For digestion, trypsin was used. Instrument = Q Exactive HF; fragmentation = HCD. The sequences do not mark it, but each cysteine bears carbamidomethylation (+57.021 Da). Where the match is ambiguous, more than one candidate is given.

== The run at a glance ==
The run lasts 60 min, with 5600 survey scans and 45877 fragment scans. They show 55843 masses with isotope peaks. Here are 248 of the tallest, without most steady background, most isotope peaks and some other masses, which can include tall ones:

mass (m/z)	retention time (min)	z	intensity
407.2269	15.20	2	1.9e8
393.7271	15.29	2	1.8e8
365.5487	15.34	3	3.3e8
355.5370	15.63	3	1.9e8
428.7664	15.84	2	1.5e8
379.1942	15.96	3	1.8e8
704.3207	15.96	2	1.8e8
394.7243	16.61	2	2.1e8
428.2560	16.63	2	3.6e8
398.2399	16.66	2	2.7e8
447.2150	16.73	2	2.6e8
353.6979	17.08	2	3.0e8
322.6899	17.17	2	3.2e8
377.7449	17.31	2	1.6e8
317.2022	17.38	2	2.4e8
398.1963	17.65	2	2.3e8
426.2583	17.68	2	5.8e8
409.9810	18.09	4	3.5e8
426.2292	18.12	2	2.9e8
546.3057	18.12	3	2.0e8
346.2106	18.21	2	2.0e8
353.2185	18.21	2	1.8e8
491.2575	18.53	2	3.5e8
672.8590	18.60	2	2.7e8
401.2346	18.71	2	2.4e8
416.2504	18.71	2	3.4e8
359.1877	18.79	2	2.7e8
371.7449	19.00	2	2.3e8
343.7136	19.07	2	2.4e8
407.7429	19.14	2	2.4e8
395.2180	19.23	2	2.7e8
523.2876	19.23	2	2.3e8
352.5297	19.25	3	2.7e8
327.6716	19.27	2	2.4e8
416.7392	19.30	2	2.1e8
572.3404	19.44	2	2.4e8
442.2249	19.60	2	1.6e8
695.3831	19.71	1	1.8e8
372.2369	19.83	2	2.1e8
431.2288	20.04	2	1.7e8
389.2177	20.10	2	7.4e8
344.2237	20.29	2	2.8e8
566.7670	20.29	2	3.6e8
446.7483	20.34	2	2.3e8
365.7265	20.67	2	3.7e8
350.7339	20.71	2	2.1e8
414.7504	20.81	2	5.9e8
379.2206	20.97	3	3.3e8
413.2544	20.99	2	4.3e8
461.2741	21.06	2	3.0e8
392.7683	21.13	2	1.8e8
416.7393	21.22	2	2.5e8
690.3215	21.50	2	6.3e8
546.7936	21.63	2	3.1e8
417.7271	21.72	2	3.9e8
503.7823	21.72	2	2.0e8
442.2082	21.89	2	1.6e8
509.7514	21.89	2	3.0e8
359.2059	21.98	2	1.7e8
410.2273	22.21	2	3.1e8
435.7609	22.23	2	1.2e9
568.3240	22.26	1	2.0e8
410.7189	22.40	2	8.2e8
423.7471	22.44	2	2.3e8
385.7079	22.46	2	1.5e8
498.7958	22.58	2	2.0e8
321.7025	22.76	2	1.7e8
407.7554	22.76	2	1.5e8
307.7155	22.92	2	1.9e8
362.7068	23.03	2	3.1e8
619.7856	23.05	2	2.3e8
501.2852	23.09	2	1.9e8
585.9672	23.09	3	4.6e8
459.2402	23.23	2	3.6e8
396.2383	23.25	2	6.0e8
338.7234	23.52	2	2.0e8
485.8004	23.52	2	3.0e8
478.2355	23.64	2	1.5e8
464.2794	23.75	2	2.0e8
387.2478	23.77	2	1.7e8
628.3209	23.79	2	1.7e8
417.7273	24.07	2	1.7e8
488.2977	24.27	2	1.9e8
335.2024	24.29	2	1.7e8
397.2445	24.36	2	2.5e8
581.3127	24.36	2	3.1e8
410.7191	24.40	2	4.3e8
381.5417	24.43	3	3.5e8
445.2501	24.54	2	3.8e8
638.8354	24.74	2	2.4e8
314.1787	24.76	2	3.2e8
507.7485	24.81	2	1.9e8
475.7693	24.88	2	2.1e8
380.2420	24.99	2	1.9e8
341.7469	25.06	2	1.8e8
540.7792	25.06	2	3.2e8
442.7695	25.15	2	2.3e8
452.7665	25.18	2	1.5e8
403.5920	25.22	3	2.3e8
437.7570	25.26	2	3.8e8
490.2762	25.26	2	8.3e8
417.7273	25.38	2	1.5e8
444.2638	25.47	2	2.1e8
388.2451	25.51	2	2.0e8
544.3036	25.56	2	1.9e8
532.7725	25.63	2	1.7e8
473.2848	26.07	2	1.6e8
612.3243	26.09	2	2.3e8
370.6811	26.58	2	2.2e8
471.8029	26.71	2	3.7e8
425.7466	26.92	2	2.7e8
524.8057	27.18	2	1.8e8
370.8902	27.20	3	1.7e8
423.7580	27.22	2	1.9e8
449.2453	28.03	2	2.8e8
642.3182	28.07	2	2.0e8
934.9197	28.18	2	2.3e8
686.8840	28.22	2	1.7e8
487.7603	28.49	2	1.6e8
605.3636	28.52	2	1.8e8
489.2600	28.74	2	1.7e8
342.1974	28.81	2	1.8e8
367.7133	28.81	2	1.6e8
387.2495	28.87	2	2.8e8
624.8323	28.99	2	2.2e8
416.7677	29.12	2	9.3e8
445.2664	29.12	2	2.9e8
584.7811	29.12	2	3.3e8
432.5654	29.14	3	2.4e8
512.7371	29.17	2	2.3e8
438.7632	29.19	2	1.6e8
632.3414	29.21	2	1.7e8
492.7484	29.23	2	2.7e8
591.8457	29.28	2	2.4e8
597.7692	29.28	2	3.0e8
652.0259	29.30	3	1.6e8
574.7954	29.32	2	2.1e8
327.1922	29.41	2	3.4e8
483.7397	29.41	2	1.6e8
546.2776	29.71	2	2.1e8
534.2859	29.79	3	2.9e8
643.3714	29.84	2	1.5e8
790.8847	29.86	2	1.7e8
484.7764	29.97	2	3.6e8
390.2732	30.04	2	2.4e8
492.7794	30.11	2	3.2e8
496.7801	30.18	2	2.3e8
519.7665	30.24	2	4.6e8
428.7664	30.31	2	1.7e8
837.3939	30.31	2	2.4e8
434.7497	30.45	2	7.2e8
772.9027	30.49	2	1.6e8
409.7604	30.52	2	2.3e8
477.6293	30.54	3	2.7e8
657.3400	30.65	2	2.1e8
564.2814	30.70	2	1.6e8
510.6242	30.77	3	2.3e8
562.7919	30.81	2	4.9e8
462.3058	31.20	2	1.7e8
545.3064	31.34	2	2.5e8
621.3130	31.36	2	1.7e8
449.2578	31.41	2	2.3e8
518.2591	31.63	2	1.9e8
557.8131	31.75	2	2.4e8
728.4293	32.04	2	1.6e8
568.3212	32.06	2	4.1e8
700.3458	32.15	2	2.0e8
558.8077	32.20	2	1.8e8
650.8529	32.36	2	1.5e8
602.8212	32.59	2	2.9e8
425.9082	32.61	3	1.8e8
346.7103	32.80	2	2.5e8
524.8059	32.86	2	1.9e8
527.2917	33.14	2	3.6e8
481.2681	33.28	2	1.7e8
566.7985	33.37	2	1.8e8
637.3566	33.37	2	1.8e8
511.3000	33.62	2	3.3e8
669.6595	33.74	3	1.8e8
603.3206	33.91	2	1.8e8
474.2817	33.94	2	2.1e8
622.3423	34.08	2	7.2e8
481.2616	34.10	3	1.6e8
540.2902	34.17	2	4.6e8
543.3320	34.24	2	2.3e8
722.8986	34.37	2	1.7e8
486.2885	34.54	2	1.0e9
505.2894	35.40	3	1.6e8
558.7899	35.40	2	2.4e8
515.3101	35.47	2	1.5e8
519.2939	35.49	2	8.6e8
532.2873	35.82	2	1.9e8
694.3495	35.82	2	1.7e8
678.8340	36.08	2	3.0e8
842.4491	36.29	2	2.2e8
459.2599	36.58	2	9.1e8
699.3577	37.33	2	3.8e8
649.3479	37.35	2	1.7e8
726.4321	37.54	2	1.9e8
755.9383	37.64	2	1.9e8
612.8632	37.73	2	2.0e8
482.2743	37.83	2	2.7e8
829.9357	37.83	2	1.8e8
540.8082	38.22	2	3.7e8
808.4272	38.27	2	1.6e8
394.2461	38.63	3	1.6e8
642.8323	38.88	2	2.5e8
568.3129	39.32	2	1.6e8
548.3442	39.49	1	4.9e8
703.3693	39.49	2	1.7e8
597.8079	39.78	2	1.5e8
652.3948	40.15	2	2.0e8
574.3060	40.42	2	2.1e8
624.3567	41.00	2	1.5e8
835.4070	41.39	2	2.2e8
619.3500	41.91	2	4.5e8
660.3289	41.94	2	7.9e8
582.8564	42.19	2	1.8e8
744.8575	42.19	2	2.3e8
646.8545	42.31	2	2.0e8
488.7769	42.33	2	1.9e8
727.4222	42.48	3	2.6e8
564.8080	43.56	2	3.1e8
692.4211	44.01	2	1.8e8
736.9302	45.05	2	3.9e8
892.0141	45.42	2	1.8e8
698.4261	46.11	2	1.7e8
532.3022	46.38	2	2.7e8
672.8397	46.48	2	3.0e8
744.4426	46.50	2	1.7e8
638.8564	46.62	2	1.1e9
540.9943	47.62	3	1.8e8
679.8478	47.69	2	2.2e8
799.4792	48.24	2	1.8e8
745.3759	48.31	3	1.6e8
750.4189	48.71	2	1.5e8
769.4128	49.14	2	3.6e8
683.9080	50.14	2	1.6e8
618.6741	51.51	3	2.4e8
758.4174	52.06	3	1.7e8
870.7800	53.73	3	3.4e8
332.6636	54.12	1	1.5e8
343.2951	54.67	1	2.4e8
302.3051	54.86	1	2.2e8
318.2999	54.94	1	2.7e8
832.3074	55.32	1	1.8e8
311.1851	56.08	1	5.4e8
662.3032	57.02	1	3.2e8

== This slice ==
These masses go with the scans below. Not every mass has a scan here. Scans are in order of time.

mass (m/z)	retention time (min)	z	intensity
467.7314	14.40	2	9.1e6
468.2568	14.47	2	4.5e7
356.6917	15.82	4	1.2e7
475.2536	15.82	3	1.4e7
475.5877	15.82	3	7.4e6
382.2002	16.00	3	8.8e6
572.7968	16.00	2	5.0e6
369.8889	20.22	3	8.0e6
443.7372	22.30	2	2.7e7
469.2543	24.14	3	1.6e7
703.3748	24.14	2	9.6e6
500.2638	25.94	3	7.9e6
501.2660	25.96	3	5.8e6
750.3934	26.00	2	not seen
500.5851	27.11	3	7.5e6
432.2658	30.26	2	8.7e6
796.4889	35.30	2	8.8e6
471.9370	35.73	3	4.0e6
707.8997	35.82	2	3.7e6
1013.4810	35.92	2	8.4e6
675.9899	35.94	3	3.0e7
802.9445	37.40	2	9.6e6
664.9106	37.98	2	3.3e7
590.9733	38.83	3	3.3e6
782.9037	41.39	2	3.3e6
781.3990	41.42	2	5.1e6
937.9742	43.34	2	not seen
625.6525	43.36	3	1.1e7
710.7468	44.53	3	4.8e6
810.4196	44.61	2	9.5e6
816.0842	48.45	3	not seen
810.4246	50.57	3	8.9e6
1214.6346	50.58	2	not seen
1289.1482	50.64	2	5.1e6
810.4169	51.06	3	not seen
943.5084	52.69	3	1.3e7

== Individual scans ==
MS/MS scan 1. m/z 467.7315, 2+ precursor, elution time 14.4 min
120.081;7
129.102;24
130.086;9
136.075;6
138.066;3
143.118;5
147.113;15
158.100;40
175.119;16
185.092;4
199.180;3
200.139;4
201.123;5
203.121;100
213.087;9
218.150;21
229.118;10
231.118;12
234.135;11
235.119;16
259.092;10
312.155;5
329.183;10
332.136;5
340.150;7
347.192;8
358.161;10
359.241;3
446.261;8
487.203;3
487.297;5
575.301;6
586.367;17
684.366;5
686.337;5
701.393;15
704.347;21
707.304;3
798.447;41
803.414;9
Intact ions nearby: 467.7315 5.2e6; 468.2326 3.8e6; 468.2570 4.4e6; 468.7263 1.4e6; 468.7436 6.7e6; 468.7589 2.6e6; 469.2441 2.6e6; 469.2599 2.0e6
Peptide matches: {"MVEEVEAK": 0.99}
Marked peaks:
| m/z | ion |
|---|---|
| 129.102 | y1-H2O |
| 130.086 | y1-NH3 |
| 147.113 | y1 |
| 200.139 | y2-H2O |
| 201.123 | y2-NH3 |
| 203.121 | a2 |
| 218.150 | y2 |
| 229.118 | int VE |
| 231.118 | b2 |
| 259.092 | int EE |
| 329.183 | y3-H2O |
| 340.150 | int VEE-H2O |
| 347.192 | y3 |
| 358.161 | int VEE |
| 446.261 | y4 |
| 487.203 | int EEVE |
| 575.301 | y5 |
| 686.337 | y6-H2O |
| 704.347 | y6 |
| 803.414 | y7 |
Another precursor seems to contribute: HPDVQALR [z=2] - y1 175.119, b2 235.119, y3 359.241, y4 487.297, y5 586.367, y6 701.393, y7 798.447

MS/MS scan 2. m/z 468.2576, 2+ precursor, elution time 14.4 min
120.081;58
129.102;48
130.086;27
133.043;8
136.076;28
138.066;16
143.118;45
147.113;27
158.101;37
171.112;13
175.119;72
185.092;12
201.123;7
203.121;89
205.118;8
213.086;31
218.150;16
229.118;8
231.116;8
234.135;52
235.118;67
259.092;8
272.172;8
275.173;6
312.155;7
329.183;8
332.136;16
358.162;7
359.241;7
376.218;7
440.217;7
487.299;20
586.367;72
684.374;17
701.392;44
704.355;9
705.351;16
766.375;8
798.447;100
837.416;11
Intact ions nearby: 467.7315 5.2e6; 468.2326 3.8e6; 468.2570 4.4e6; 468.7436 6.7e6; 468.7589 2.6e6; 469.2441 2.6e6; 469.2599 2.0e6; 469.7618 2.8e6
Peptide matches: {"HPDVQALR": 0.99}
Marked peaks:
| m/z | ion |
|---|---|
| 175.119 | y1 |
| 235.118 | b2 |
| 312.155 | int PDV |
| 332.136 | b3-H2O |
| 359.241 | y3 |
| 440.217 | int PDVQ |
| 487.299 | y4 |
| 586.367 | y5 |
| 684.374 | y6-NH3 |
| 701.392 | y6 |
| 798.447 | y7 |

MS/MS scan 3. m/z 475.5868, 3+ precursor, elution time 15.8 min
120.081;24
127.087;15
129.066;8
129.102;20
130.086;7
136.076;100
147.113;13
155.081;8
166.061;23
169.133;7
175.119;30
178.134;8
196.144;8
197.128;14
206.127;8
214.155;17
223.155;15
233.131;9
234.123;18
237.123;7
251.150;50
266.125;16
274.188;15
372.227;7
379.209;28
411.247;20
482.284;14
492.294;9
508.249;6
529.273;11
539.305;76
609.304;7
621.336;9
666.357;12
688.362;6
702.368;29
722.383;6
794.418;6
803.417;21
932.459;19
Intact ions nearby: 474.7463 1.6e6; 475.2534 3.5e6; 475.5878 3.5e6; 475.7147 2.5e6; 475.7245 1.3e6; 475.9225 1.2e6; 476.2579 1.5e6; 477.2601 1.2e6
Peptide matches: {"LHQIETYGAHVR as its M+1 isotope": 0.99}
Marked peaks:
| m/z | ion |
|---|---|
| 129.066 | int GA |
| 136.076 | Imm-Y |
| 175.119 | y1 |
| 206.127 | y3++ |
| 223.155 | a2 |
| 233.131 | y4-NH3++ |
| 251.150 | b2 |
| 266.125 | int HQ |
| 274.188 | y2 |
| 379.209 | b3 |
| 411.247 | y3 |
| 482.284 | y4 |
| 492.294 | b4 |
| 508.249 | int HQIE |
| 539.305 | y5 |
| 621.336 | b5 |
| 702.368 | y6 |
| 722.383 | b6 |
| 803.417 | y7 |
| 932.459 | y8 |

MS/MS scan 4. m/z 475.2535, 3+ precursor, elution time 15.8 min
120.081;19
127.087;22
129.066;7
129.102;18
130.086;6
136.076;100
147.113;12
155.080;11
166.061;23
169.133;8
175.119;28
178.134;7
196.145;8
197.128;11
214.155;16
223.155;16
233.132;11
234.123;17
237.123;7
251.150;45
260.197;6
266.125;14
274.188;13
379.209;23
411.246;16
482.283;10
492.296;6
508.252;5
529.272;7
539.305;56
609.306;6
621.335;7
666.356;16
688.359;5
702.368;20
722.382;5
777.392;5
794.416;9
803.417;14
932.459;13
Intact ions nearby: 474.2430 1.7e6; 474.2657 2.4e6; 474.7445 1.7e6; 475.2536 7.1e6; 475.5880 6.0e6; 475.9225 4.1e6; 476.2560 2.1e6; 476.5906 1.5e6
Peptide matches: {"LHQIETYGAHVR": 0.99}
Marked peaks:
| m/z | ion |
|---|---|
| 129.066 | int GA |
| 136.076 | Imm-Y |
| 175.119 | y1 |
| 223.155 | a2 |
| 233.132 | y4-NH3++ |
| 251.150 | b2 |
| 266.125 | int HQ |
| 274.188 | y2 |
| 379.209 | b3 |
| 411.246 | y3 |
| 482.283 | y4 |
| 492.296 | b4 |
| 508.252 | int HQIE |
| 539.305 | y5 |
| 621.335 | b5 |
| 702.368 | y6 |
| 722.382 | b6 |
| 803.417 | y7 |
| 932.459 | y8 |

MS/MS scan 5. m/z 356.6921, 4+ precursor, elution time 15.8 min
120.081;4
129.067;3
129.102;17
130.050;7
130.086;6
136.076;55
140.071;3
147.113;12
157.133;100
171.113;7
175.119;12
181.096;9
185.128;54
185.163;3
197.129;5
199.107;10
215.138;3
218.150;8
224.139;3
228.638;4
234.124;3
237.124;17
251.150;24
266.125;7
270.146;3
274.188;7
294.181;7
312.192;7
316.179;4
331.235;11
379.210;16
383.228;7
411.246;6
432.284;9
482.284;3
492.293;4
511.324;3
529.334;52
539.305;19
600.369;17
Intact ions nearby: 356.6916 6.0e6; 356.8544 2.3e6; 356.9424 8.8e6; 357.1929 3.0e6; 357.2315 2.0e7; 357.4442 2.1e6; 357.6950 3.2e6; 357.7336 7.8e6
The same neutral mass as scan 4, in a different charge state and at about the same time. Shared peaks include scan 4's b2, b3, b4, y1, y2, y3, y4 and y5.
Peptide matches: {"LHQIETYGAHVR": 0.99}
Marked peaks:
| m/z | ion |
|---|---|
| 136.076 | Imm-Y |
| 175.119 | y1 |
| 251.150 | b2 |
| 266.125 | int GAH |
| 274.188 | y2 |
| 379.210 | b3 |
| 411.246 | y3 |
| 482.284 | y4 |
| 492.293 | b4 |
| 539.305 | y5 |

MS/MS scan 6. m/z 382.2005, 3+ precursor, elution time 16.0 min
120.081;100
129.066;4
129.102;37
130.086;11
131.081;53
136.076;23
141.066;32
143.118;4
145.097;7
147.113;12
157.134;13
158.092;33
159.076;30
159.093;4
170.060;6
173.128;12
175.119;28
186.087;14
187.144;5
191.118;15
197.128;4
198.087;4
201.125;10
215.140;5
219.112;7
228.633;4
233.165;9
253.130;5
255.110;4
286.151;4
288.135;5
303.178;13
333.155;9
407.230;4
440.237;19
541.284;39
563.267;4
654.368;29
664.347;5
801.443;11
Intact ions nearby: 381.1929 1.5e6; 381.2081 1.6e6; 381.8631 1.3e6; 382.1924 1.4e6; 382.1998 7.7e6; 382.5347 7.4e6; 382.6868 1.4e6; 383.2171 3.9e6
Peptide matches: {"GTNAFLTHQR": 0.99}
Marked peaks:
| m/z | ion |
|---|---|
| 120.081 | Imm-F |
| 131.081 | a2 |
| 141.066 | b2-H2O |
| 158.092 | y1-NH3 |
| 159.076 | b2 |
| 175.119 | y1 |
| 186.087 | int NA |
| 187.144 | int LT-CO |
| 191.118 | int AF-CO |
| 197.128 | int LT-H2O |
| 215.140 | int LT |
| 219.112 | int AF |
| 255.110 | b3-H2O |
| 286.151 | y2-NH3 |
| 303.178 | y2 |
| 333.155 | int NAF |
| 440.237 | y3 |
| 541.284 | y4 |
| 654.368 | y5 |
| 801.443 | y6 |

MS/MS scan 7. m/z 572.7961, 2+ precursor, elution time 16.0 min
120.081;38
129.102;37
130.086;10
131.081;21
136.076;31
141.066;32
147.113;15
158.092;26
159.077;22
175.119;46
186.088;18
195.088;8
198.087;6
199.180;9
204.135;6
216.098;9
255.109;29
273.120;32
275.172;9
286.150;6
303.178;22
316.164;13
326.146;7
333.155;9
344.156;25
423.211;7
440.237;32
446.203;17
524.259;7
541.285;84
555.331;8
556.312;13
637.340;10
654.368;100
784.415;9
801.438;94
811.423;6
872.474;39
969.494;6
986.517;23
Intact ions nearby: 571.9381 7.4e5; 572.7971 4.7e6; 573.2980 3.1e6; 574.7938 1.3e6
The same neutral mass as scan 6, in a different charge state and at about the same time. The peaks in common include scan 6's b2, y1, y2, y3, y4, y5 and y6.
Peptide matches: {"GTNAFLTHQR": 0.99}
Marked peaks:
| m/z | ion |
|---|---|
| 120.081 | Imm-F |
| 131.081 | a2 |
| 141.066 | b2-H2O |
| 158.092 | y1-NH3 |
| 159.077 | b2 |
| 175.119 | y1 |
| 186.088 | int NA |
| 198.087 | int TN-H2O |
| 216.098 | int TN |
| 255.109 | b3-H2O |
| 273.120 | b3 |
| 286.150 | y2-NH3 |
| 303.178 | y2 |
| 316.164 | a4 |
| 326.146 | b4-H2O |
| 333.155 | int NAF |
| 344.156 | b4 |
| 423.211 | y3-NH3 |
| 440.237 | y3 |
| 524.259 | y4-NH3 |
| 541.285 | y4 |
| 637.340 | y5-NH3 |
| 654.368 | y5 |
| 784.415 | y6-NH3 |
| 801.438 | y6 |
| 872.474 | y7 |
| 969.494 | y8-NH3 |
| 986.517 | y8 |

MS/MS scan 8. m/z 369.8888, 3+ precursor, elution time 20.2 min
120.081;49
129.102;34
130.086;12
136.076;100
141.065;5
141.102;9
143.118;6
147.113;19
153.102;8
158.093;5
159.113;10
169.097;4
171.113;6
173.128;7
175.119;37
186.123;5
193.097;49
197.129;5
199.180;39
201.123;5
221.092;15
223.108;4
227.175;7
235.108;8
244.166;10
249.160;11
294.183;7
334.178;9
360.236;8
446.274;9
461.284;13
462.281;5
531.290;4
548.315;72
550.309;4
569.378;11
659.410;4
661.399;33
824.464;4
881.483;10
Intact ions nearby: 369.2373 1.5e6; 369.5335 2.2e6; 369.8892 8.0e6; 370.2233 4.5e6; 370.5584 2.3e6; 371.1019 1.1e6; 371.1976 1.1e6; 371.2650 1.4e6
Peptide matches: {"ILGYISTGKR": 0.99}
Marked peaks:
| m/z | ion |
|---|---|
| 136.076 | Imm-Y |
| 143.118 | int LG-CO |
| 158.093 | y1-NH3 |
| 171.113 | int LG |
| 173.128 | int IS-CO |
| 175.119 | y1 |
| 186.123 | int GK |
| 193.097 | int GY-CO |
| 199.180 | a2 |
| 201.123 | int IS |
| 221.092 | int GY |
| 227.175 | b2 |
| 334.178 | int LGY |
| 360.236 | y3 |
| 461.284 | y4 |
| 531.290 | y5-NH3 |
| 548.315 | y5 |
| 661.399 | y6 |
| 824.464 | y7 |
| 881.483 | y8 |

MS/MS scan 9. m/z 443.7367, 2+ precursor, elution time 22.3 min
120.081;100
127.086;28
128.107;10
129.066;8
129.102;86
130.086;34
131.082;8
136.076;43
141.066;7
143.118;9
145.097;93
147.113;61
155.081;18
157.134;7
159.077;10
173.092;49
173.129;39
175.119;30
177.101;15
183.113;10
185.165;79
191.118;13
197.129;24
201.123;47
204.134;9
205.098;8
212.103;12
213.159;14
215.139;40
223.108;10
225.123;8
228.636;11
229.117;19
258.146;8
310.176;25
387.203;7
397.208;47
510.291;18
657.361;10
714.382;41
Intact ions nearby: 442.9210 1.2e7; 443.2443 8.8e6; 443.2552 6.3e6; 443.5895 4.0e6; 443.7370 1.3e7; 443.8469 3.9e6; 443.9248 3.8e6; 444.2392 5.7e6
Peptide matches: {"ATGFISYK": 0.99}
Marked peaks:
| m/z | ion |
|---|---|
| 120.081 | Imm-F |
| 129.102 | y1-H2O |
| 130.086 | y1-NH3 |
| 131.082 | int TG-CO |
| 136.076 | Imm-Y |
| 141.066 | int TG-H2O |
| 145.097 | a2 |
| 147.113 | y1 |
| 155.081 | b2-H2O |
| 159.077 | int TG |
| 173.092 | b2 |
| 173.129 | int IS-CO |
| 177.101 | int GF-CO |
| 183.113 | int IS-H2O |
| 201.123 | int IS |
| 205.098 | int GF |
| 212.103 | b3-H2O |
| 310.176 | y2 |
| 397.208 | y3 |
| 510.291 | y4 |
| 657.361 | y5 |
| 714.382 | y6 |

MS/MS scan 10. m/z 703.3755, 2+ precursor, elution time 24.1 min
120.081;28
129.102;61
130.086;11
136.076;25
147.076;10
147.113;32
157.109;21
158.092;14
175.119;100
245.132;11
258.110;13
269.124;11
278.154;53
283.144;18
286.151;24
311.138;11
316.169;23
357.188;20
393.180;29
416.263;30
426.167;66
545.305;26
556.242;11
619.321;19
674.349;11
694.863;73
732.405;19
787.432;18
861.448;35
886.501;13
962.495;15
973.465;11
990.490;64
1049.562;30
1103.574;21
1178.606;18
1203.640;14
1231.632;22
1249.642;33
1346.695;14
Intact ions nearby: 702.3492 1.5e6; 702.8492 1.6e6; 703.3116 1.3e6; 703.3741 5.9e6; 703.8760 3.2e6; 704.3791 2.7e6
Peptide matches: {"RAEYVIEEIQR": 0.99}
Marked peaks:
| m/z | ion |
|---|---|
| 136.076 | Imm-Y |
| 157.109 | y1-H2O |
| 158.092 | y1-NH3 |
| 175.119 | y1 |
| 286.151 | y2-NH3 |
| 357.188 | b3 |
| 416.263 | y3 |
| 545.305 | y4 |
| 619.321 | b5 |
| 674.349 | y5 |
| 694.863 | parent-NH3++ |
| 732.405 | b6 |
| 787.432 | y6 |
| 861.448 | b7 |
| 886.501 | y7 |
| 962.495 | a8 |
| 973.465 | b8-NH3 |
| 990.490 | b8 |
| 1049.562 | y8 |
| 1103.574 | b9 |
| 1178.606 | y9 |
| 1203.640 | a10 |
| 1231.632 | b10 |
| 1249.642 | y10 |

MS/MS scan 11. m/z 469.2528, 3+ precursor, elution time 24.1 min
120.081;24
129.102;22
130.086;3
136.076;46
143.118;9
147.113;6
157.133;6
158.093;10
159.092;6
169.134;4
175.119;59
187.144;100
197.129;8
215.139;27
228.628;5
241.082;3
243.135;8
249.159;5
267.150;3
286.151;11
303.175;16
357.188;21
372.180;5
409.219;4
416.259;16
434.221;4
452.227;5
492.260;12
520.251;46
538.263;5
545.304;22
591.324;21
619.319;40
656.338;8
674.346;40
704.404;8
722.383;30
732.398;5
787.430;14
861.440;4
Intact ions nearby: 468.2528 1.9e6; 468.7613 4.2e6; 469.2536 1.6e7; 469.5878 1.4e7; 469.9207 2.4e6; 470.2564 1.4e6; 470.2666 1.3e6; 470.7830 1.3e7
The same neutral mass as scan 10, in a different charge state and at about the same time. The peaks in common include that scan's b5, b6, b7, y1, y3, y4, y5 and y6.
Peptide matches: {"RAEYVIEEIQR": 0.99}
Marked peaks:
| m/z | ion |
|---|---|
| 136.076 | Imm-Y |
| 158.093 | y1-NH3 |
| 175.119 | y1 |
| 215.139 | int IE-CO |
| 243.135 | int IE |
| 286.151 | y2-NH3 |
| 303.175 | y2 |
| 357.188 | b3 |
| 416.259 | y3 |
| 520.251 | b4 |
| 545.304 | y4 |
| 591.324 | a5 |
| 619.319 | b5 |
| 656.338 | y5-H2O |
| 674.346 | y5 |
| 704.404 | a6 |
| 732.398 | b6 |
| 787.430 | y6 |
| 861.440 | b7 |

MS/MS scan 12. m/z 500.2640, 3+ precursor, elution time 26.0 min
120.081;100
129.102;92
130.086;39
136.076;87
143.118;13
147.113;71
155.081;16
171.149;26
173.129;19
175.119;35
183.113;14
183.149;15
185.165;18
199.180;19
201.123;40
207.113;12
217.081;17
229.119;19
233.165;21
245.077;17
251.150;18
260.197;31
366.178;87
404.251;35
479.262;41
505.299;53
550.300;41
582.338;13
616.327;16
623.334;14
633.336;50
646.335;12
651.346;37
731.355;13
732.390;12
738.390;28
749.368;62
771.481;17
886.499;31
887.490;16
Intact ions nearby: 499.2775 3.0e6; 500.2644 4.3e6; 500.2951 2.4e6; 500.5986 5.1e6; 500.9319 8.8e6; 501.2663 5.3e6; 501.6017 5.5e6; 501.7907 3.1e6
Peptide matches: {"DLHIATVDETGSLK": 0.99}
Marked peaks:
| m/z | ion |
|---|---|
| 129.102 | y1-H2O |
| 130.086 | y1-NH3 |
| 147.113 | y1 |
| 201.123 | a2 |
| 217.081 | int DE-CO |
| 229.119 | b2 |
| 245.077 | int DE |
| 251.150 | int LH |
| 260.197 | y2 |
| 366.178 | b3 |
| 404.251 | y4 |
| 479.262 | b4 |
| 505.299 | y5 |
| 550.300 | b5 |
| 616.327 | y6-H2O |
| 633.336 | b6-H2O |
| 651.346 | b6 |
| 731.355 | y7-H2O |
| 749.368 | y7 |

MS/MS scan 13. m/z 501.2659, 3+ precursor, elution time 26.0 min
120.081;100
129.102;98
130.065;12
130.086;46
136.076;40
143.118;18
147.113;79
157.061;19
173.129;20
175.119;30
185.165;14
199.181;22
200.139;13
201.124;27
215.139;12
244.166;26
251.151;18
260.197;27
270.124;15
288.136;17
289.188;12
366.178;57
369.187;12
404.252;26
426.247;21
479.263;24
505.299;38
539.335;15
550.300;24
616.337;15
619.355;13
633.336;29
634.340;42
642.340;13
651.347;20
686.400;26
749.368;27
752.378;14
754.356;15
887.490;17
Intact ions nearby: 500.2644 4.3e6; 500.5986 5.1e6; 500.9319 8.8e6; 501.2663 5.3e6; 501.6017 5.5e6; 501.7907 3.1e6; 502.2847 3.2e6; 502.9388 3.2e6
Peptide matches: {"DLHIATVDETGSLK as its M+3 isotope": 0.99}
Marked peaks:
| m/z | ion |
|---|---|
| 129.102 | y1-H2O |
| 130.086 | y1-NH3 |
| 147.113 | y1 |
| 201.124 | a2 |
| 251.151 | int LH |
| 260.197 | y2 |
| 366.178 | b3 |
| 404.252 | y4 |
| 479.263 | b4 |
| 505.299 | y5 |
| 550.300 | b5 |
| 616.337 | y6-H2O |
| 633.336 | b6-H2O |
| 634.340 | y6 |
| 651.347 | b6 |
| 749.368 | y7 |

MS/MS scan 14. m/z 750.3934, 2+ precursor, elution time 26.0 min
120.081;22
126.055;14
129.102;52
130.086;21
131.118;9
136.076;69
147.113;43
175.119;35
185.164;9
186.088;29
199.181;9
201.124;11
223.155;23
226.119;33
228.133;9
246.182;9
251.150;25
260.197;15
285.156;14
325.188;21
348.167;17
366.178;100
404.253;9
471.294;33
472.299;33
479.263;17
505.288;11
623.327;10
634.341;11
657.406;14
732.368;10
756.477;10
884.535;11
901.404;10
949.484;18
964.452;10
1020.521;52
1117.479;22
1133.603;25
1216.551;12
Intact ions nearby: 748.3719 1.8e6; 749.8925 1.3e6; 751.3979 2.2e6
Peptide matches: {"DLHIATVDETGSLK as its M+1 isotope": 0.99}
Marked peaks:
| m/z | ion |
|---|---|
| 129.102 | y1-H2O |
| 130.086 | y1-NH3 |
| 147.113 | y1 |
| 201.124 | a2 |
| 260.197 | y2 |
| 348.167 | b3-H2O |
| 366.178 | b3 |
| 404.253 | y4 |
| 479.263 | b4 |
| 634.341 | y6 |
| 949.484 | y9 |
| 1020.521 | y10 |
| 1133.603 | y11 |

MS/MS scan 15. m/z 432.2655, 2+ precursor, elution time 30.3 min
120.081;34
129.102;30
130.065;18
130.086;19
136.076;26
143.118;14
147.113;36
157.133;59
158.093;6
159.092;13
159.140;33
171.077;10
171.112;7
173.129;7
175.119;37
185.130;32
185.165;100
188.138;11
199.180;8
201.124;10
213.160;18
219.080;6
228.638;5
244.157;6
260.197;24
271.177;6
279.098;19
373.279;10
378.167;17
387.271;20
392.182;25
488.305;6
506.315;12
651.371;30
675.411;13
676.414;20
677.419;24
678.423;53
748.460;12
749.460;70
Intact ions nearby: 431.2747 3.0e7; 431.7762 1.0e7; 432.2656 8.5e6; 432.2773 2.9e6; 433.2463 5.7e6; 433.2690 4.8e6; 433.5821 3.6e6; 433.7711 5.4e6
Peptide matches: {"IVYDLLK": 0.98}
Marked peaks:
| m/z | ion |
|---|---|
| 129.102 | y1-H2O |
| 130.086 | y1-NH3 |
| 136.076 | Imm-Y |
| 147.113 | y1 |
| 185.165 | a2 |
| 213.160 | b2 |
| 260.197 | y2 |
| 373.279 | y3 |
| 378.167 | int VYD |
| 392.182 | int YDL |
| 488.305 | y4 |
| 651.371 | y5 |

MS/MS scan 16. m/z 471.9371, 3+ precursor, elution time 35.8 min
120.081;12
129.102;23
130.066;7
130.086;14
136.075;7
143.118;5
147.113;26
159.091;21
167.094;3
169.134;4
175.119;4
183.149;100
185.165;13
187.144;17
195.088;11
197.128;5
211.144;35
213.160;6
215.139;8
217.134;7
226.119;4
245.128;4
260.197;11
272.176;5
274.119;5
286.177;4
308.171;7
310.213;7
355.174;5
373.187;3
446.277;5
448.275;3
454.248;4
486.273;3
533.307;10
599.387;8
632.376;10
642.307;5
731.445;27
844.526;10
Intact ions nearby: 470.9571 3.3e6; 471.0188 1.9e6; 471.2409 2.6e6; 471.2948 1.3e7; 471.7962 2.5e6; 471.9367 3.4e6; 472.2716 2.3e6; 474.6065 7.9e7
Peptide matches: {"VIGHLMAMLTTVK": 0.90}
Marked peaks:
| m/z | ion |
|---|---|
| 129.102 | y1-H2O |
| 130.086 | y1-NH3 |
| 147.113 | y1 |
| 185.165 | a2 |
| 213.160 | b2 |
| 272.176 | y5-H2O++ |
| 448.275 | y4 |

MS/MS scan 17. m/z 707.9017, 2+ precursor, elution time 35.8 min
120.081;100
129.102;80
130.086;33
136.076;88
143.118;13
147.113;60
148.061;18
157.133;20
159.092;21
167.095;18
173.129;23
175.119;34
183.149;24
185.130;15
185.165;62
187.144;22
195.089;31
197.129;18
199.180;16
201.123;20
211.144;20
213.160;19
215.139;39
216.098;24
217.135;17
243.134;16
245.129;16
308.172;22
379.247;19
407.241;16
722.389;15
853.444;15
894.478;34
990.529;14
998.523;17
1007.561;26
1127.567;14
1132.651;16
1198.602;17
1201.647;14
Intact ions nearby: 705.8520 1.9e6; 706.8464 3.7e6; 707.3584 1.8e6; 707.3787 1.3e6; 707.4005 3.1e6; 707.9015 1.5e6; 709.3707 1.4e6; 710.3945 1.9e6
Peptide matches: {"VIGHLMAMLTTVK as its M+1 isotope": 0.99}
Marked peaks:
| m/z | ion |
|---|---|
| 129.102 | y1-H2O |
| 130.086 | y1-NH3 |
| 147.113 | y1 |
| 185.165 | a2 |
| 213.160 | b2 |
| 308.172 | int IGH |
| 379.247 | a4 |
| 407.241 | b4 |
| 853.444 | b8 |
| 894.478 | y8 |
| 990.529 | y9-NH3 |
| 1007.561 | y9 |
| 1201.647 | y11 |

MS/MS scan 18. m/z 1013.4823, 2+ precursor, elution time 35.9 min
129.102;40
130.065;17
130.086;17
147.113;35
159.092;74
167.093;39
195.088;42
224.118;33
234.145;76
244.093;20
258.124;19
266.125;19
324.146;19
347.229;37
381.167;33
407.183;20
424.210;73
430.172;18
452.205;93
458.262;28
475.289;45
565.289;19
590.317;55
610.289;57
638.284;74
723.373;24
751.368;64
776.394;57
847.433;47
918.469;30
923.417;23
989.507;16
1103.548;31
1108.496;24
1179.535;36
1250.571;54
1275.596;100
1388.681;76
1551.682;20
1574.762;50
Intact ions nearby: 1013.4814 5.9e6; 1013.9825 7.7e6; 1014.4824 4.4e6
Peptide matches: {"WAGHWLGDNAAAWDQLSK": 0.99}
Marked peaks:
| m/z | ion |
|---|---|
| 129.102 | y1-H2O |
| 130.086 | y1-NH3 |
| 147.113 | y1 |
| 159.092 | Imm-W |
| 167.093 | int GH-CO |
| 195.088 | int GH |
| 234.145 | y2 |
| 244.093 | int DQ |
| 258.124 | b2 |
| 266.125 | int AGH |
| 324.146 | int HW |
| 347.229 | y3 |
| 381.167 | int GHW |
| 424.210 | a4 |
| 430.172 | int WDQ |
| 452.205 | b4 |
| 458.262 | y4-NH3 |
| 475.289 | y4 |
| 590.317 | y5 |
| 610.289 | a5 |
| 638.284 | b5 |
| 723.373 | a6 |
| 751.368 | b6 |
| 776.394 | y6 |
| 847.433 | y7 |
| 918.469 | y8 |
| 923.417 | b8 |
| 989.507 | y9 |
| 1103.548 | y10 |
| 1108.496 | b10 |
| 1179.535 | b11 |
| 1250.571 | b12 |
| 1275.596 | y12 |
| 1388.681 | y13 |
| 1551.682 | b14 |
| 1574.762 | y14 |

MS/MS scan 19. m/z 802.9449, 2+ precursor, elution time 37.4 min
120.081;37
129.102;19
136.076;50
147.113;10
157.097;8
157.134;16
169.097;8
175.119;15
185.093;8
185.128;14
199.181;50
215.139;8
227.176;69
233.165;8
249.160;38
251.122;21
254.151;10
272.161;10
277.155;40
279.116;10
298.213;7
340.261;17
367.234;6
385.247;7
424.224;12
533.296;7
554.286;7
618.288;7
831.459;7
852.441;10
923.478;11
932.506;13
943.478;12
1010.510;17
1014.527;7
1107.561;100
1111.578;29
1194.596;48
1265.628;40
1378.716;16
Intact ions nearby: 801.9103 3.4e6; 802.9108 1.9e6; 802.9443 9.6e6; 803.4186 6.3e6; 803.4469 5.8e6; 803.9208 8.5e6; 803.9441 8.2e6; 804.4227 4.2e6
Peptide matches: {"LLLASPSACYQLLR": 0.99}
Marked peaks:
| m/z | ion |
|---|---|
| 136.076 | Imm-Y |
| 157.097 | int SP-CO |
| 157.134 | int LA-CO |
| 175.119 | y1 |
| 185.093 | int SP |
| 185.128 | int LA |
| 199.181 | a2 |
| 227.176 | b2 |
| 254.151 | int LAS-H2O |
| 272.161 | int LAS |
| 298.213 | int LLA |
| 340.261 | b3 |
| 385.247 | int LLAS |
| 554.286 | y9++ |
| 852.441 | y6 |
| 923.478 | y7 |
| 1010.510 | y8 |
| 1107.561 | y9 |
| 1194.596 | y10 |
| 1265.628 | y11 |
| 1378.716 | y12 |

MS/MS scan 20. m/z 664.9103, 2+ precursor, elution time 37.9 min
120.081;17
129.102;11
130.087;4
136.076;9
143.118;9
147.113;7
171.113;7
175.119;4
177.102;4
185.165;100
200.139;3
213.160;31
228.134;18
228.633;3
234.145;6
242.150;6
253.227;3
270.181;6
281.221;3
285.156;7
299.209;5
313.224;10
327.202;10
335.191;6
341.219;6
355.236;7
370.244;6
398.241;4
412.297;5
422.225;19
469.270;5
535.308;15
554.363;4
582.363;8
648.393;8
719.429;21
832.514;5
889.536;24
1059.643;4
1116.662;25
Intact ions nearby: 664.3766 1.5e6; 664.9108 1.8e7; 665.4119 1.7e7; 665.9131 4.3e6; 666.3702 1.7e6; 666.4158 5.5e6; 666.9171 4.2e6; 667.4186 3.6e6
Peptide matches: {"VLGGLGIAIISTSK": 0.99}
Marked peaks:
| m/z | ion |
|---|---|
| 129.102 | y1-H2O |
| 130.087 | y1-NH3 |
| 143.118 | int LG-CO |
| 147.113 | y1 |
| 171.113 | int LG |
| 185.165 | a2 |
| 213.160 | b2 |
| 228.134 | int LGG |
| 234.145 | y2 |
| 242.150 | int GIA |
| 270.181 | b3 |
| 285.156 | int GGLG |
| 299.209 | a4 |
| 327.202 | b4 |
| 335.191 | y3 |
| 341.219 | int LGGL |
| 355.236 | int LGIA |
| 422.225 | y4 |
| 535.308 | y5 |
| 648.393 | y6 |
| 719.429 | y7 |
| 832.514 | y8 |
| 889.536 | y9 |
| 1059.643 | y11 |
| 1116.662 | y12 |

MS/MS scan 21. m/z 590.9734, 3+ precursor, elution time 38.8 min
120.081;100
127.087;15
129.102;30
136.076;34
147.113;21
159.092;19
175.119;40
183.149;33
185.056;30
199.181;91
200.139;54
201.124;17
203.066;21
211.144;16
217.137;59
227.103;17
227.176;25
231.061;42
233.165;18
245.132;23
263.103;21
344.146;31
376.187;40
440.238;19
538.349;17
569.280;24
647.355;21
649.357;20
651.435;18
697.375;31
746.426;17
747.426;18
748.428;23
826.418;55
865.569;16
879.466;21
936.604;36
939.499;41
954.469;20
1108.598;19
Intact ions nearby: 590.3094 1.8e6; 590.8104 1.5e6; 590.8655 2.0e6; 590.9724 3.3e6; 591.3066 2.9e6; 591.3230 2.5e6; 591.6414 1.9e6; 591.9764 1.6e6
Peptide matches: {"DDLIFDIIEKEHQR": 0.99}
Marked peaks:
| m/z | ion |
|---|---|
| 120.081 | Imm-F |
| 175.119 | y1 |
| 203.066 | a2 |
| 231.061 | b2 |
| 344.146 | b3 |
| 376.187 | int IFD |
| 440.238 | y3 |
| 569.280 | y4 |
| 697.375 | y5 |
| 826.418 | y6 |
| 939.499 | y7 |
Another precursor seems to contribute: MLATLIHLLR [z=2] - b2 245.132, y4 538.349, y5 651.435, y7 865.569, y8 936.604

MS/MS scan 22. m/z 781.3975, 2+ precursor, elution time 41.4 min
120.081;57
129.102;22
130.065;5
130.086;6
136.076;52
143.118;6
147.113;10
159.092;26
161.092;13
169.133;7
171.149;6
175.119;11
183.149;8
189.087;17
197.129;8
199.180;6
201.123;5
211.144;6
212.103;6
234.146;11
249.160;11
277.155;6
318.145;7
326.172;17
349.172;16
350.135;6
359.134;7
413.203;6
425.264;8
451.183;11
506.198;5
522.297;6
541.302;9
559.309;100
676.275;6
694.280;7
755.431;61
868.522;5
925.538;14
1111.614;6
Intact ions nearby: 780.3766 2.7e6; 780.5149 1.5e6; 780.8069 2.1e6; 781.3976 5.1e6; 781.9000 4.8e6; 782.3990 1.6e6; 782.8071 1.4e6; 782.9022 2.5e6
Peptide matches: {"TSFDWGIPVPIDSK": 0.99}
Marked peaks:
| m/z | ion |
|---|---|
| 120.081 | Imm-F |
| 129.102 | y1-H2O |
| 130.086 | y1-NH3 |
| 147.113 | y1 |
| 159.092 | Imm-W |
| 161.092 | a2 |
| 169.133 | int PV-CO |
| 183.149 | int IP-CO |
| 189.087 | b2 |
| 197.129 | int PV |
| 211.144 | int IP |
| 234.146 | y2 |
| 318.145 | b3-H2O |
| 326.172 | int PID |
| 349.172 | y3 |
| 350.135 | int SFD |
| 359.134 | int DWG |
| 413.203 | int PIDS |
| 451.183 | b4 |
| 541.302 | y5-H2O |
| 559.309 | y5 |
| 676.275 | b6-H2O |
| 694.280 | b6 |
| 755.431 | y7 |
| 868.522 | y8 |
| 925.538 | y9 |
| 1111.614 | y10 |

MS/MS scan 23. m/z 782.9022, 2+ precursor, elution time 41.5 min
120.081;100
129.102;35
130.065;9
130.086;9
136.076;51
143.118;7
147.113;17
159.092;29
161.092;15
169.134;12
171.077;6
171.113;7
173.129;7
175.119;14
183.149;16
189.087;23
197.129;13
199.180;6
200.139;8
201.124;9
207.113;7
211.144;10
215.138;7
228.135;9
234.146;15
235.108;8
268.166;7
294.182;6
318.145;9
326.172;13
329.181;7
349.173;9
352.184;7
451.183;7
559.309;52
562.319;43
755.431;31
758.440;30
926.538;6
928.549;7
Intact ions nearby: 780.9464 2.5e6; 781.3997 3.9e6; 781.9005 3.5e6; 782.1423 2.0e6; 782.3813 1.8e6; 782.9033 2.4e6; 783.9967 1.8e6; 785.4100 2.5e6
Peptide matches: {"TSFDWGIPVPIDSK as its M+3 isotope": 0.99}
Marked peaks:
| m/z | ion |
|---|---|
| 120.081 | Imm-F |
| 129.102 | y1-H2O |
| 130.086 | y1-NH3 |
| 143.118 | int GI-CO |
| 147.113 | y1 |
| 159.092 | Imm-W |
| 161.092 | a2 |
| 169.134 | int PV-CO |
| 171.077 | b2-H2O |
| 171.113 | int GI |
| 183.149 | int IP-CO |
| 189.087 | b2 |
| 197.129 | int PV |
| 207.113 | int SF-CO |
| 211.144 | int IP |
| 234.146 | y2 |
| 235.108 | int SF |
| 268.166 | int GIP |
| 294.182 | int PVP |
| 318.145 | b3-H2O |
| 326.172 | int PID |
| 349.173 | y3 |
| 451.183 | b4 |
| 559.309 | y5 |
| 755.431 | y7 |

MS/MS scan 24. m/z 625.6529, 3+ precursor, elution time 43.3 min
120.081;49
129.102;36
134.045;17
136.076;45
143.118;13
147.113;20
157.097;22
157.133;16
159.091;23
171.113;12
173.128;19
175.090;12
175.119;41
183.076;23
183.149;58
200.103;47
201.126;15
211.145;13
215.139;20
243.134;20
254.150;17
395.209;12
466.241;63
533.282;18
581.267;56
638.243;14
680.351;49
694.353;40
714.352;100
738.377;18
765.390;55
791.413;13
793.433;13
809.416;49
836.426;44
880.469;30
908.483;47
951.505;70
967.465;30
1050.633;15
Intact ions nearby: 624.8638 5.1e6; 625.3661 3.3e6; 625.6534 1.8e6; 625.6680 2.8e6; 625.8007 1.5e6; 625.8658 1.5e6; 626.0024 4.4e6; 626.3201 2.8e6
Peptide matches: {"SPPGQVTAAVMAAIDAGYR": 0.99}
Marked peaks:
| m/z | ion |
|---|---|
| 136.076 | Imm-Y |
| 143.118 | int AV-CO |
| 157.097 | a2 |
| 171.113 | int AV |
| 173.128 | int VT-CO |
| 175.119 | y1 |
| 201.126 | int VT |
| 254.150 | a3 |
| 466.241 | y4 |
| 581.267 | y5 |
| 694.353 | y6 |
| 738.377 | b8 |
| 765.390 | y7 |
| 809.416 | b9 |
| 836.426 | y8 |
| 908.483 | b10 |
| 967.465 | y9 |

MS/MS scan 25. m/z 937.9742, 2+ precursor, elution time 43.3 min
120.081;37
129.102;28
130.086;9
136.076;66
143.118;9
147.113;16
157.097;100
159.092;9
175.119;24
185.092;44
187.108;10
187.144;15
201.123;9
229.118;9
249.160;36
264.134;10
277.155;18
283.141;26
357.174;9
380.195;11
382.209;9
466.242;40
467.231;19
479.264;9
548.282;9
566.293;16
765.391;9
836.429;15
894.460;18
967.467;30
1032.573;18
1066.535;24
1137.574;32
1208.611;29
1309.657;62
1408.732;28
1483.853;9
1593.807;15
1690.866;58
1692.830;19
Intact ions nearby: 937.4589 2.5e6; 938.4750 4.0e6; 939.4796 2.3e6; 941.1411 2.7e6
The same neutral mass as scan 24, at another charge and at about the same time. Recurring here: scan 24's y1, y4, y7, y8 and y9.
Peptide matches: {"SPPGQVTAAVMAAIDAGYR": 0.99}
Marked peaks:
| m/z | ion |
|---|---|
| 136.076 | Imm-Y |
| 157.097 | a2 |
| 175.119 | y1 |
| 185.092 | b2 |
| 201.123 | int VT |
| 229.118 | int ID |
| 264.134 | b3-H2O |
| 283.141 | int PGQ |
| 380.195 | int PPGQ |
| 382.209 | int PGQV |
| 466.242 | y4 |
| 479.264 | int PPGQV |
| 548.282 | b6-H2O |
| 566.293 | b6 |
| 765.391 | y7 |
| 836.429 | y8 |
| 894.460 | y18++ |
| 967.467 | y9 |
| 1066.535 | y10 |
| 1137.574 | y11 |
| 1208.611 | y12 |
| 1309.657 | y13 |
| 1408.732 | y14 |
| 1593.807 | y16 |
| 1690.866 | y17 |

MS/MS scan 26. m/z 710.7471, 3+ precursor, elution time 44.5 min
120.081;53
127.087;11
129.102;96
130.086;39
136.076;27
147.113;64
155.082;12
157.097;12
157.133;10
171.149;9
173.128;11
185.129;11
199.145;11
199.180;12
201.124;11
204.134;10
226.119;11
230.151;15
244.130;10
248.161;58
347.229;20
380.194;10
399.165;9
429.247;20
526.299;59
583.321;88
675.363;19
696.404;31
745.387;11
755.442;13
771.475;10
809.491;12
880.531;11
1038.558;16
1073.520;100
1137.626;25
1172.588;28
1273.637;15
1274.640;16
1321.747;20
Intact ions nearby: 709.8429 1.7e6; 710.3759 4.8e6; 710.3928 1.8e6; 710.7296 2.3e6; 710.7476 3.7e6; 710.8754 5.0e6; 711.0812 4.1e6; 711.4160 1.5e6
Peptide matches: {"GVSLELRPGEVLALLGPPGAGK": 0.99}
Marked peaks:
| m/z | ion |
|---|---|
| 127.087 | int PG-CO |
| 129.102 | a2 |
| 130.086 | y1-NH3 |
| 147.113 | y1 |
| 155.082 | int PG |
| 157.097 | b2 |
| 157.133 | int LA-CO |
| 173.128 | int SL-CO |
| 185.129 | int LA |
| 201.124 | int SL |
| 204.134 | y2 |
| 226.119 | b3-H2O |
| 244.130 | b3 |
| 380.194 | int PPGAG |
| 429.247 | y5 |
| 526.299 | y6 |
| 583.321 | y7 |
| 696.404 | y8 |
| 755.442 | b7 |
| 809.491 | y9 |
| 880.531 | y10 |
| 1038.558 | b10 |
| 1137.626 | b11 |
| 1321.747 | b13 |

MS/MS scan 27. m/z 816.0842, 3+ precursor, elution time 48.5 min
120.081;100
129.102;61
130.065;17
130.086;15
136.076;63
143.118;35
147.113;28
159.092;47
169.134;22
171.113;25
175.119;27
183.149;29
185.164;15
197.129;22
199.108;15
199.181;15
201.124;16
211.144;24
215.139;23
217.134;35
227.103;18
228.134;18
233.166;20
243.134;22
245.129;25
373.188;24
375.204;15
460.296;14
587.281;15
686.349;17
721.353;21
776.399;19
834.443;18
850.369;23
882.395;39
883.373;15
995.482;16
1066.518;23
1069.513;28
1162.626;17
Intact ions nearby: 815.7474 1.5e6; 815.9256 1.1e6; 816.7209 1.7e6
Peptide matches: {"VDPFQVLDQN[+0.9840]GVGQLIQM[+15.9949]AVEK as its M+1 isotope": 0.55}
Marked peaks:
| m/z | ion |
|---|---|
| 120.081 | Imm-F |
| 129.102 | y1-H2O |
| 130.086 | y1-NH3 |
| 147.113 | y1 |
| 373.188 | int PFQ |
| 375.204 | int FQV |
| 587.281 | b5 |
| 686.349 | b6 |
| 721.353 | y6 |
| 834.443 | y7 |

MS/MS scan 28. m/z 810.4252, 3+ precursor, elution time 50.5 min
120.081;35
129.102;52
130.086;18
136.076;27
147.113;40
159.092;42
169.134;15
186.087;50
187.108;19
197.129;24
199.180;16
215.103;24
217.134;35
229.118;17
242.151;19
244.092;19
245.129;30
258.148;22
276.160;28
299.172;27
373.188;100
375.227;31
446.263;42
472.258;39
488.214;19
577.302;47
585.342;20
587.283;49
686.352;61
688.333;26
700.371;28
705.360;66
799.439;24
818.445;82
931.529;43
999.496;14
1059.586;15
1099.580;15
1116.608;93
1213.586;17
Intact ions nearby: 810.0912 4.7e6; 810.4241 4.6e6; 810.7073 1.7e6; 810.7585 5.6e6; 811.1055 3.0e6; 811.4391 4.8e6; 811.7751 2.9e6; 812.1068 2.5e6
Peptide matches: {"VDPFQVLDQNGVGQLIQMAVEK as its M+1 isotope": 0.98}
Marked peaks:
| m/z | ion |
|---|---|
| 120.081 | Imm-F |
| 129.102 | y1-H2O |
| 130.086 | y1-NH3 |
| 147.113 | y1 |
| 186.087 | int GQ |
| 187.108 | a2 |
| 215.103 | b2 |
| 217.134 | int PF-CO |
| 229.118 | int LD |
| 242.151 | int QL |
| 244.092 | int DQ |
| 245.129 | int PF |
| 258.148 | y2-H2O |
| 299.172 | int GQL |
| 373.188 | int PFQ |
| 375.227 | y3 |
| 446.263 | y4 |
| 472.258 | int PFQV |
| 488.214 | int DPFQ |
| 577.302 | y5 |
| 585.342 | int PFQVL |
| 587.283 | b5 |
| 686.352 | b6 |
| 688.333 | y6-NH3 |
| 700.371 | int PFQVLD |
| 705.360 | y6 |
| 799.439 | b7 |
| 818.445 | y7 |
| 931.529 | y8 |
| 1059.586 | y9 |
| 1099.580 | y10-NH3 |
| 1116.608 | y10 |
| 1213.586 | b11 |

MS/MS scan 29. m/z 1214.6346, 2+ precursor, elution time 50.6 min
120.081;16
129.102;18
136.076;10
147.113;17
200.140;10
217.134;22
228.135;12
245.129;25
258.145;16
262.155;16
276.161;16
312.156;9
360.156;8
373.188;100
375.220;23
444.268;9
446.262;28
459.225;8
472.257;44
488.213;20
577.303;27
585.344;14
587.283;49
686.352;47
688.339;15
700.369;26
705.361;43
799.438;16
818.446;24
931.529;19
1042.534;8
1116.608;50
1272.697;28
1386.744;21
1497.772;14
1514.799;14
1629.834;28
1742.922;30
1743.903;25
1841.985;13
Peptide matches: {"VDPFQVLDQNGVGQLIQMAVEK": 0.99}
Marked peaks:
| m/z | ion |
|---|---|
| 120.081 | Imm-F |
| 129.102 | y1-H2O |
| 147.113 | y1 |
| 200.140 | int QV-CO |
| 217.134 | int PF-CO |
| 228.135 | int QV |
| 245.129 | int PF |
| 258.145 | y2-H2O |
| 312.156 | b3 |
| 360.156 | int DPF |
| 373.188 | int PFQ |
| 375.220 | y3 |
| 446.262 | y4 |
| 459.225 | b4 |
| 472.257 | int PFQV |
| 488.213 | int DPFQ |
| 577.303 | y5 |
| 585.344 | int PFQVL |
| 587.283 | b5 |
| 686.352 | b6 |
| 688.339 | y6-NH3 |
| 700.369 | int PFQVLD |
| 705.361 | y6 |
| 799.438 | b7 |
| 818.446 | y7 |
| 931.529 | y8 |
| 1116.608 | y10 |
| 1272.697 | y12 |
| 1386.744 | y13 |
| 1497.772 | y14-NH3 |
| 1514.799 | y14 |
| 1629.834 | y15 |
| 1742.922 | y16 |
| 1841.985 | y17 |

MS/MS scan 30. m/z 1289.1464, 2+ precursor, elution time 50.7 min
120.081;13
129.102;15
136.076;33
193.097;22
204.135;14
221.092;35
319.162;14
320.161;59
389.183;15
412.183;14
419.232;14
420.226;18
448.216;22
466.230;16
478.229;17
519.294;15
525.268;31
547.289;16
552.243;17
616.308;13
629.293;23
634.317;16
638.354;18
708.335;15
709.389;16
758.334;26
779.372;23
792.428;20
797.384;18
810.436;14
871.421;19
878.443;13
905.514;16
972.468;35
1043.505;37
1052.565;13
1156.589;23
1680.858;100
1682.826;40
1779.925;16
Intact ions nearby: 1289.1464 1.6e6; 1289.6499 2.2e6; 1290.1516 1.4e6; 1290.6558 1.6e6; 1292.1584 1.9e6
Peptide matches: {"GYVVGASYVPAENILATIEYFDGK as its M+1 isotope": 0.99}
Marked peaks:
| m/z | ion |
|---|---|
| 120.081 | Imm-F |
| 129.102 | y1-H2O |
| 136.076 | Imm-Y |
| 193.097 | a2 |
| 204.135 | y2 |
| 221.092 | b2 |
| 319.162 | y3 |
| 320.161 | b3 |
| 412.183 | int PAEN |
| 419.232 | b4 |
| 448.216 | y4-H2O |
| 466.230 | y4 |
| 519.294 | a6 |
| 525.268 | int PAENI |
| 547.289 | b6 |
| 616.308 | b7-H2O |
| 629.293 | y5 |
| 634.317 | b7 |
| 638.354 | int PAENIL |
| 758.334 | y6 |
| 779.372 | b8-H2O |
| 797.384 | b8 |
| 871.421 | y7 |
| 878.443 | b9-H2O |
| 972.468 | y8 |
| 1043.505 | y9 |
| 1156.589 | y10 |
| 1680.858 | y15 |
| 1779.925 | y16 |

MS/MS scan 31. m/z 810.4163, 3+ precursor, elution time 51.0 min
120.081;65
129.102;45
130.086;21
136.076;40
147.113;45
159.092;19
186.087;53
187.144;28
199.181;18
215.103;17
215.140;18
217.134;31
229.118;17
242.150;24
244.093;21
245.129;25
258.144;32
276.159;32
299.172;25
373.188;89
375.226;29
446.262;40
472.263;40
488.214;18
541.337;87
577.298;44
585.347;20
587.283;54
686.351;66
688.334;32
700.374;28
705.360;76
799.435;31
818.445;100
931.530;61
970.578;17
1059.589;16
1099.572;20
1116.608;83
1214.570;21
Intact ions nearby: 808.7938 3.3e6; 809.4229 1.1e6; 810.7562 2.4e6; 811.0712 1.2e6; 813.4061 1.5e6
Against scan 29, the neutral mass is about 0.97 Da heavier. The peaks in common include scan 29's y1, y3, y4, y5, y6, y7, y8 and y10.
Peptide matches: {"VDPFQVLDQN[+0.9840]GVGQLIQMAVEK": 0.85}
Marked peaks:
| m/z | ion |
|---|---|
| 120.081 | Imm-F |
| 129.102 | y1-H2O |
| 130.086 | y1-NH3 |
| 147.113 | y1 |
| 186.087 | int GQ |
| 215.103 | b2 |
| 217.134 | int PF-CO |
| 229.118 | int LD |
| 242.150 | int QL |
| 244.093 | int DQ |
| 245.129 | int PF |
| 258.144 | y2-H2O |
| 276.159 | y2 |
| 299.172 | int GQL |
| 373.188 | int PFQ |
| 375.226 | y3 |
| 446.262 | y4 |
| 488.214 | int DPFQ |
| 577.298 | y5 |
| 587.283 | b5 |
| 686.351 | b6 |
| 688.334 | y6-NH3 |
| 705.360 | y6 |
| 799.435 | b7 |
| 818.445 | y7 |
| 931.530 | y8 |
| 1059.589 | y9 |
| 1116.608 | y10 |
| 1214.570 | b11 |

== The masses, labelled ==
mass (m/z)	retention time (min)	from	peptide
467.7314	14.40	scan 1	MVEEVEAK
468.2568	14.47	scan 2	HPDVQALR
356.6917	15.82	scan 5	LHQIETYGAHVR
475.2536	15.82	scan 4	LHQIETYGAHVR
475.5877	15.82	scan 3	LHQIETYGAHVR as its M+1 isotope
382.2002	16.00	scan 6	GTNAFLTHQR
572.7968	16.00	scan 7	GTNAFLTHQR
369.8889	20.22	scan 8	ILGYISTGKR
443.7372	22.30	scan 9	ATGFISYK
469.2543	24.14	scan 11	RAEYVIEEIQR
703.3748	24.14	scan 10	RAEYVIEEIQR
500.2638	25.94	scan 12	DLHIATVDETGSLK
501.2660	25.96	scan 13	DLHIATVDETGSLK as its M+3 isotope
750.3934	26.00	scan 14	DLHIATVDETGSLK as its M+1 isotope
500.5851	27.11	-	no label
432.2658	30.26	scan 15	IVYDLLK
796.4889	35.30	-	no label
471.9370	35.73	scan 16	VIGHLMAMLTTVK
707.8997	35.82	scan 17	VIGHLMAMLTTVK as its M+1 isotope
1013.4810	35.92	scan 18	WAGHWLGDNAAAWDQLSK
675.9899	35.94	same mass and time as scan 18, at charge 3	WAGHWLGDNAAAWDQLSK
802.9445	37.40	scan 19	LLLASPSACYQLLR
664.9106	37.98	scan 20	VLGGLGIAIISTSK
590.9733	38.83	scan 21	DDLIFDIIEKEHQR
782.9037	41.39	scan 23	TSFDWGIPVPIDSK as its M+3 isotope
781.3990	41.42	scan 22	TSFDWGIPVPIDSK
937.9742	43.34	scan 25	SPPGQVTAAVMAAIDAGYR
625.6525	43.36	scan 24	SPPGQVTAAVMAAIDAGYR
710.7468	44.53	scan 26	GVSLELRPGEVLALLGPPGAGK
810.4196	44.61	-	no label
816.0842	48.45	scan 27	VDPFQVLDQN[+0.9840]GVGQLIQM[+15.9949]AVEK as its M+1 isotope (uncertain)
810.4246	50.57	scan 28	VDPFQVLDQNGVGQLIQMAVEK as its M+1 isotope
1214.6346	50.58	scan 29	VDPFQVLDQNGVGQLIQMAVEK
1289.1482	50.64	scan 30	GYVVGASYVPAENILATIEYFDGK as its M+1 isotope
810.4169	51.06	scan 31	VDPFQVLDQN[+0.9840]GVGQLIQMAVEK
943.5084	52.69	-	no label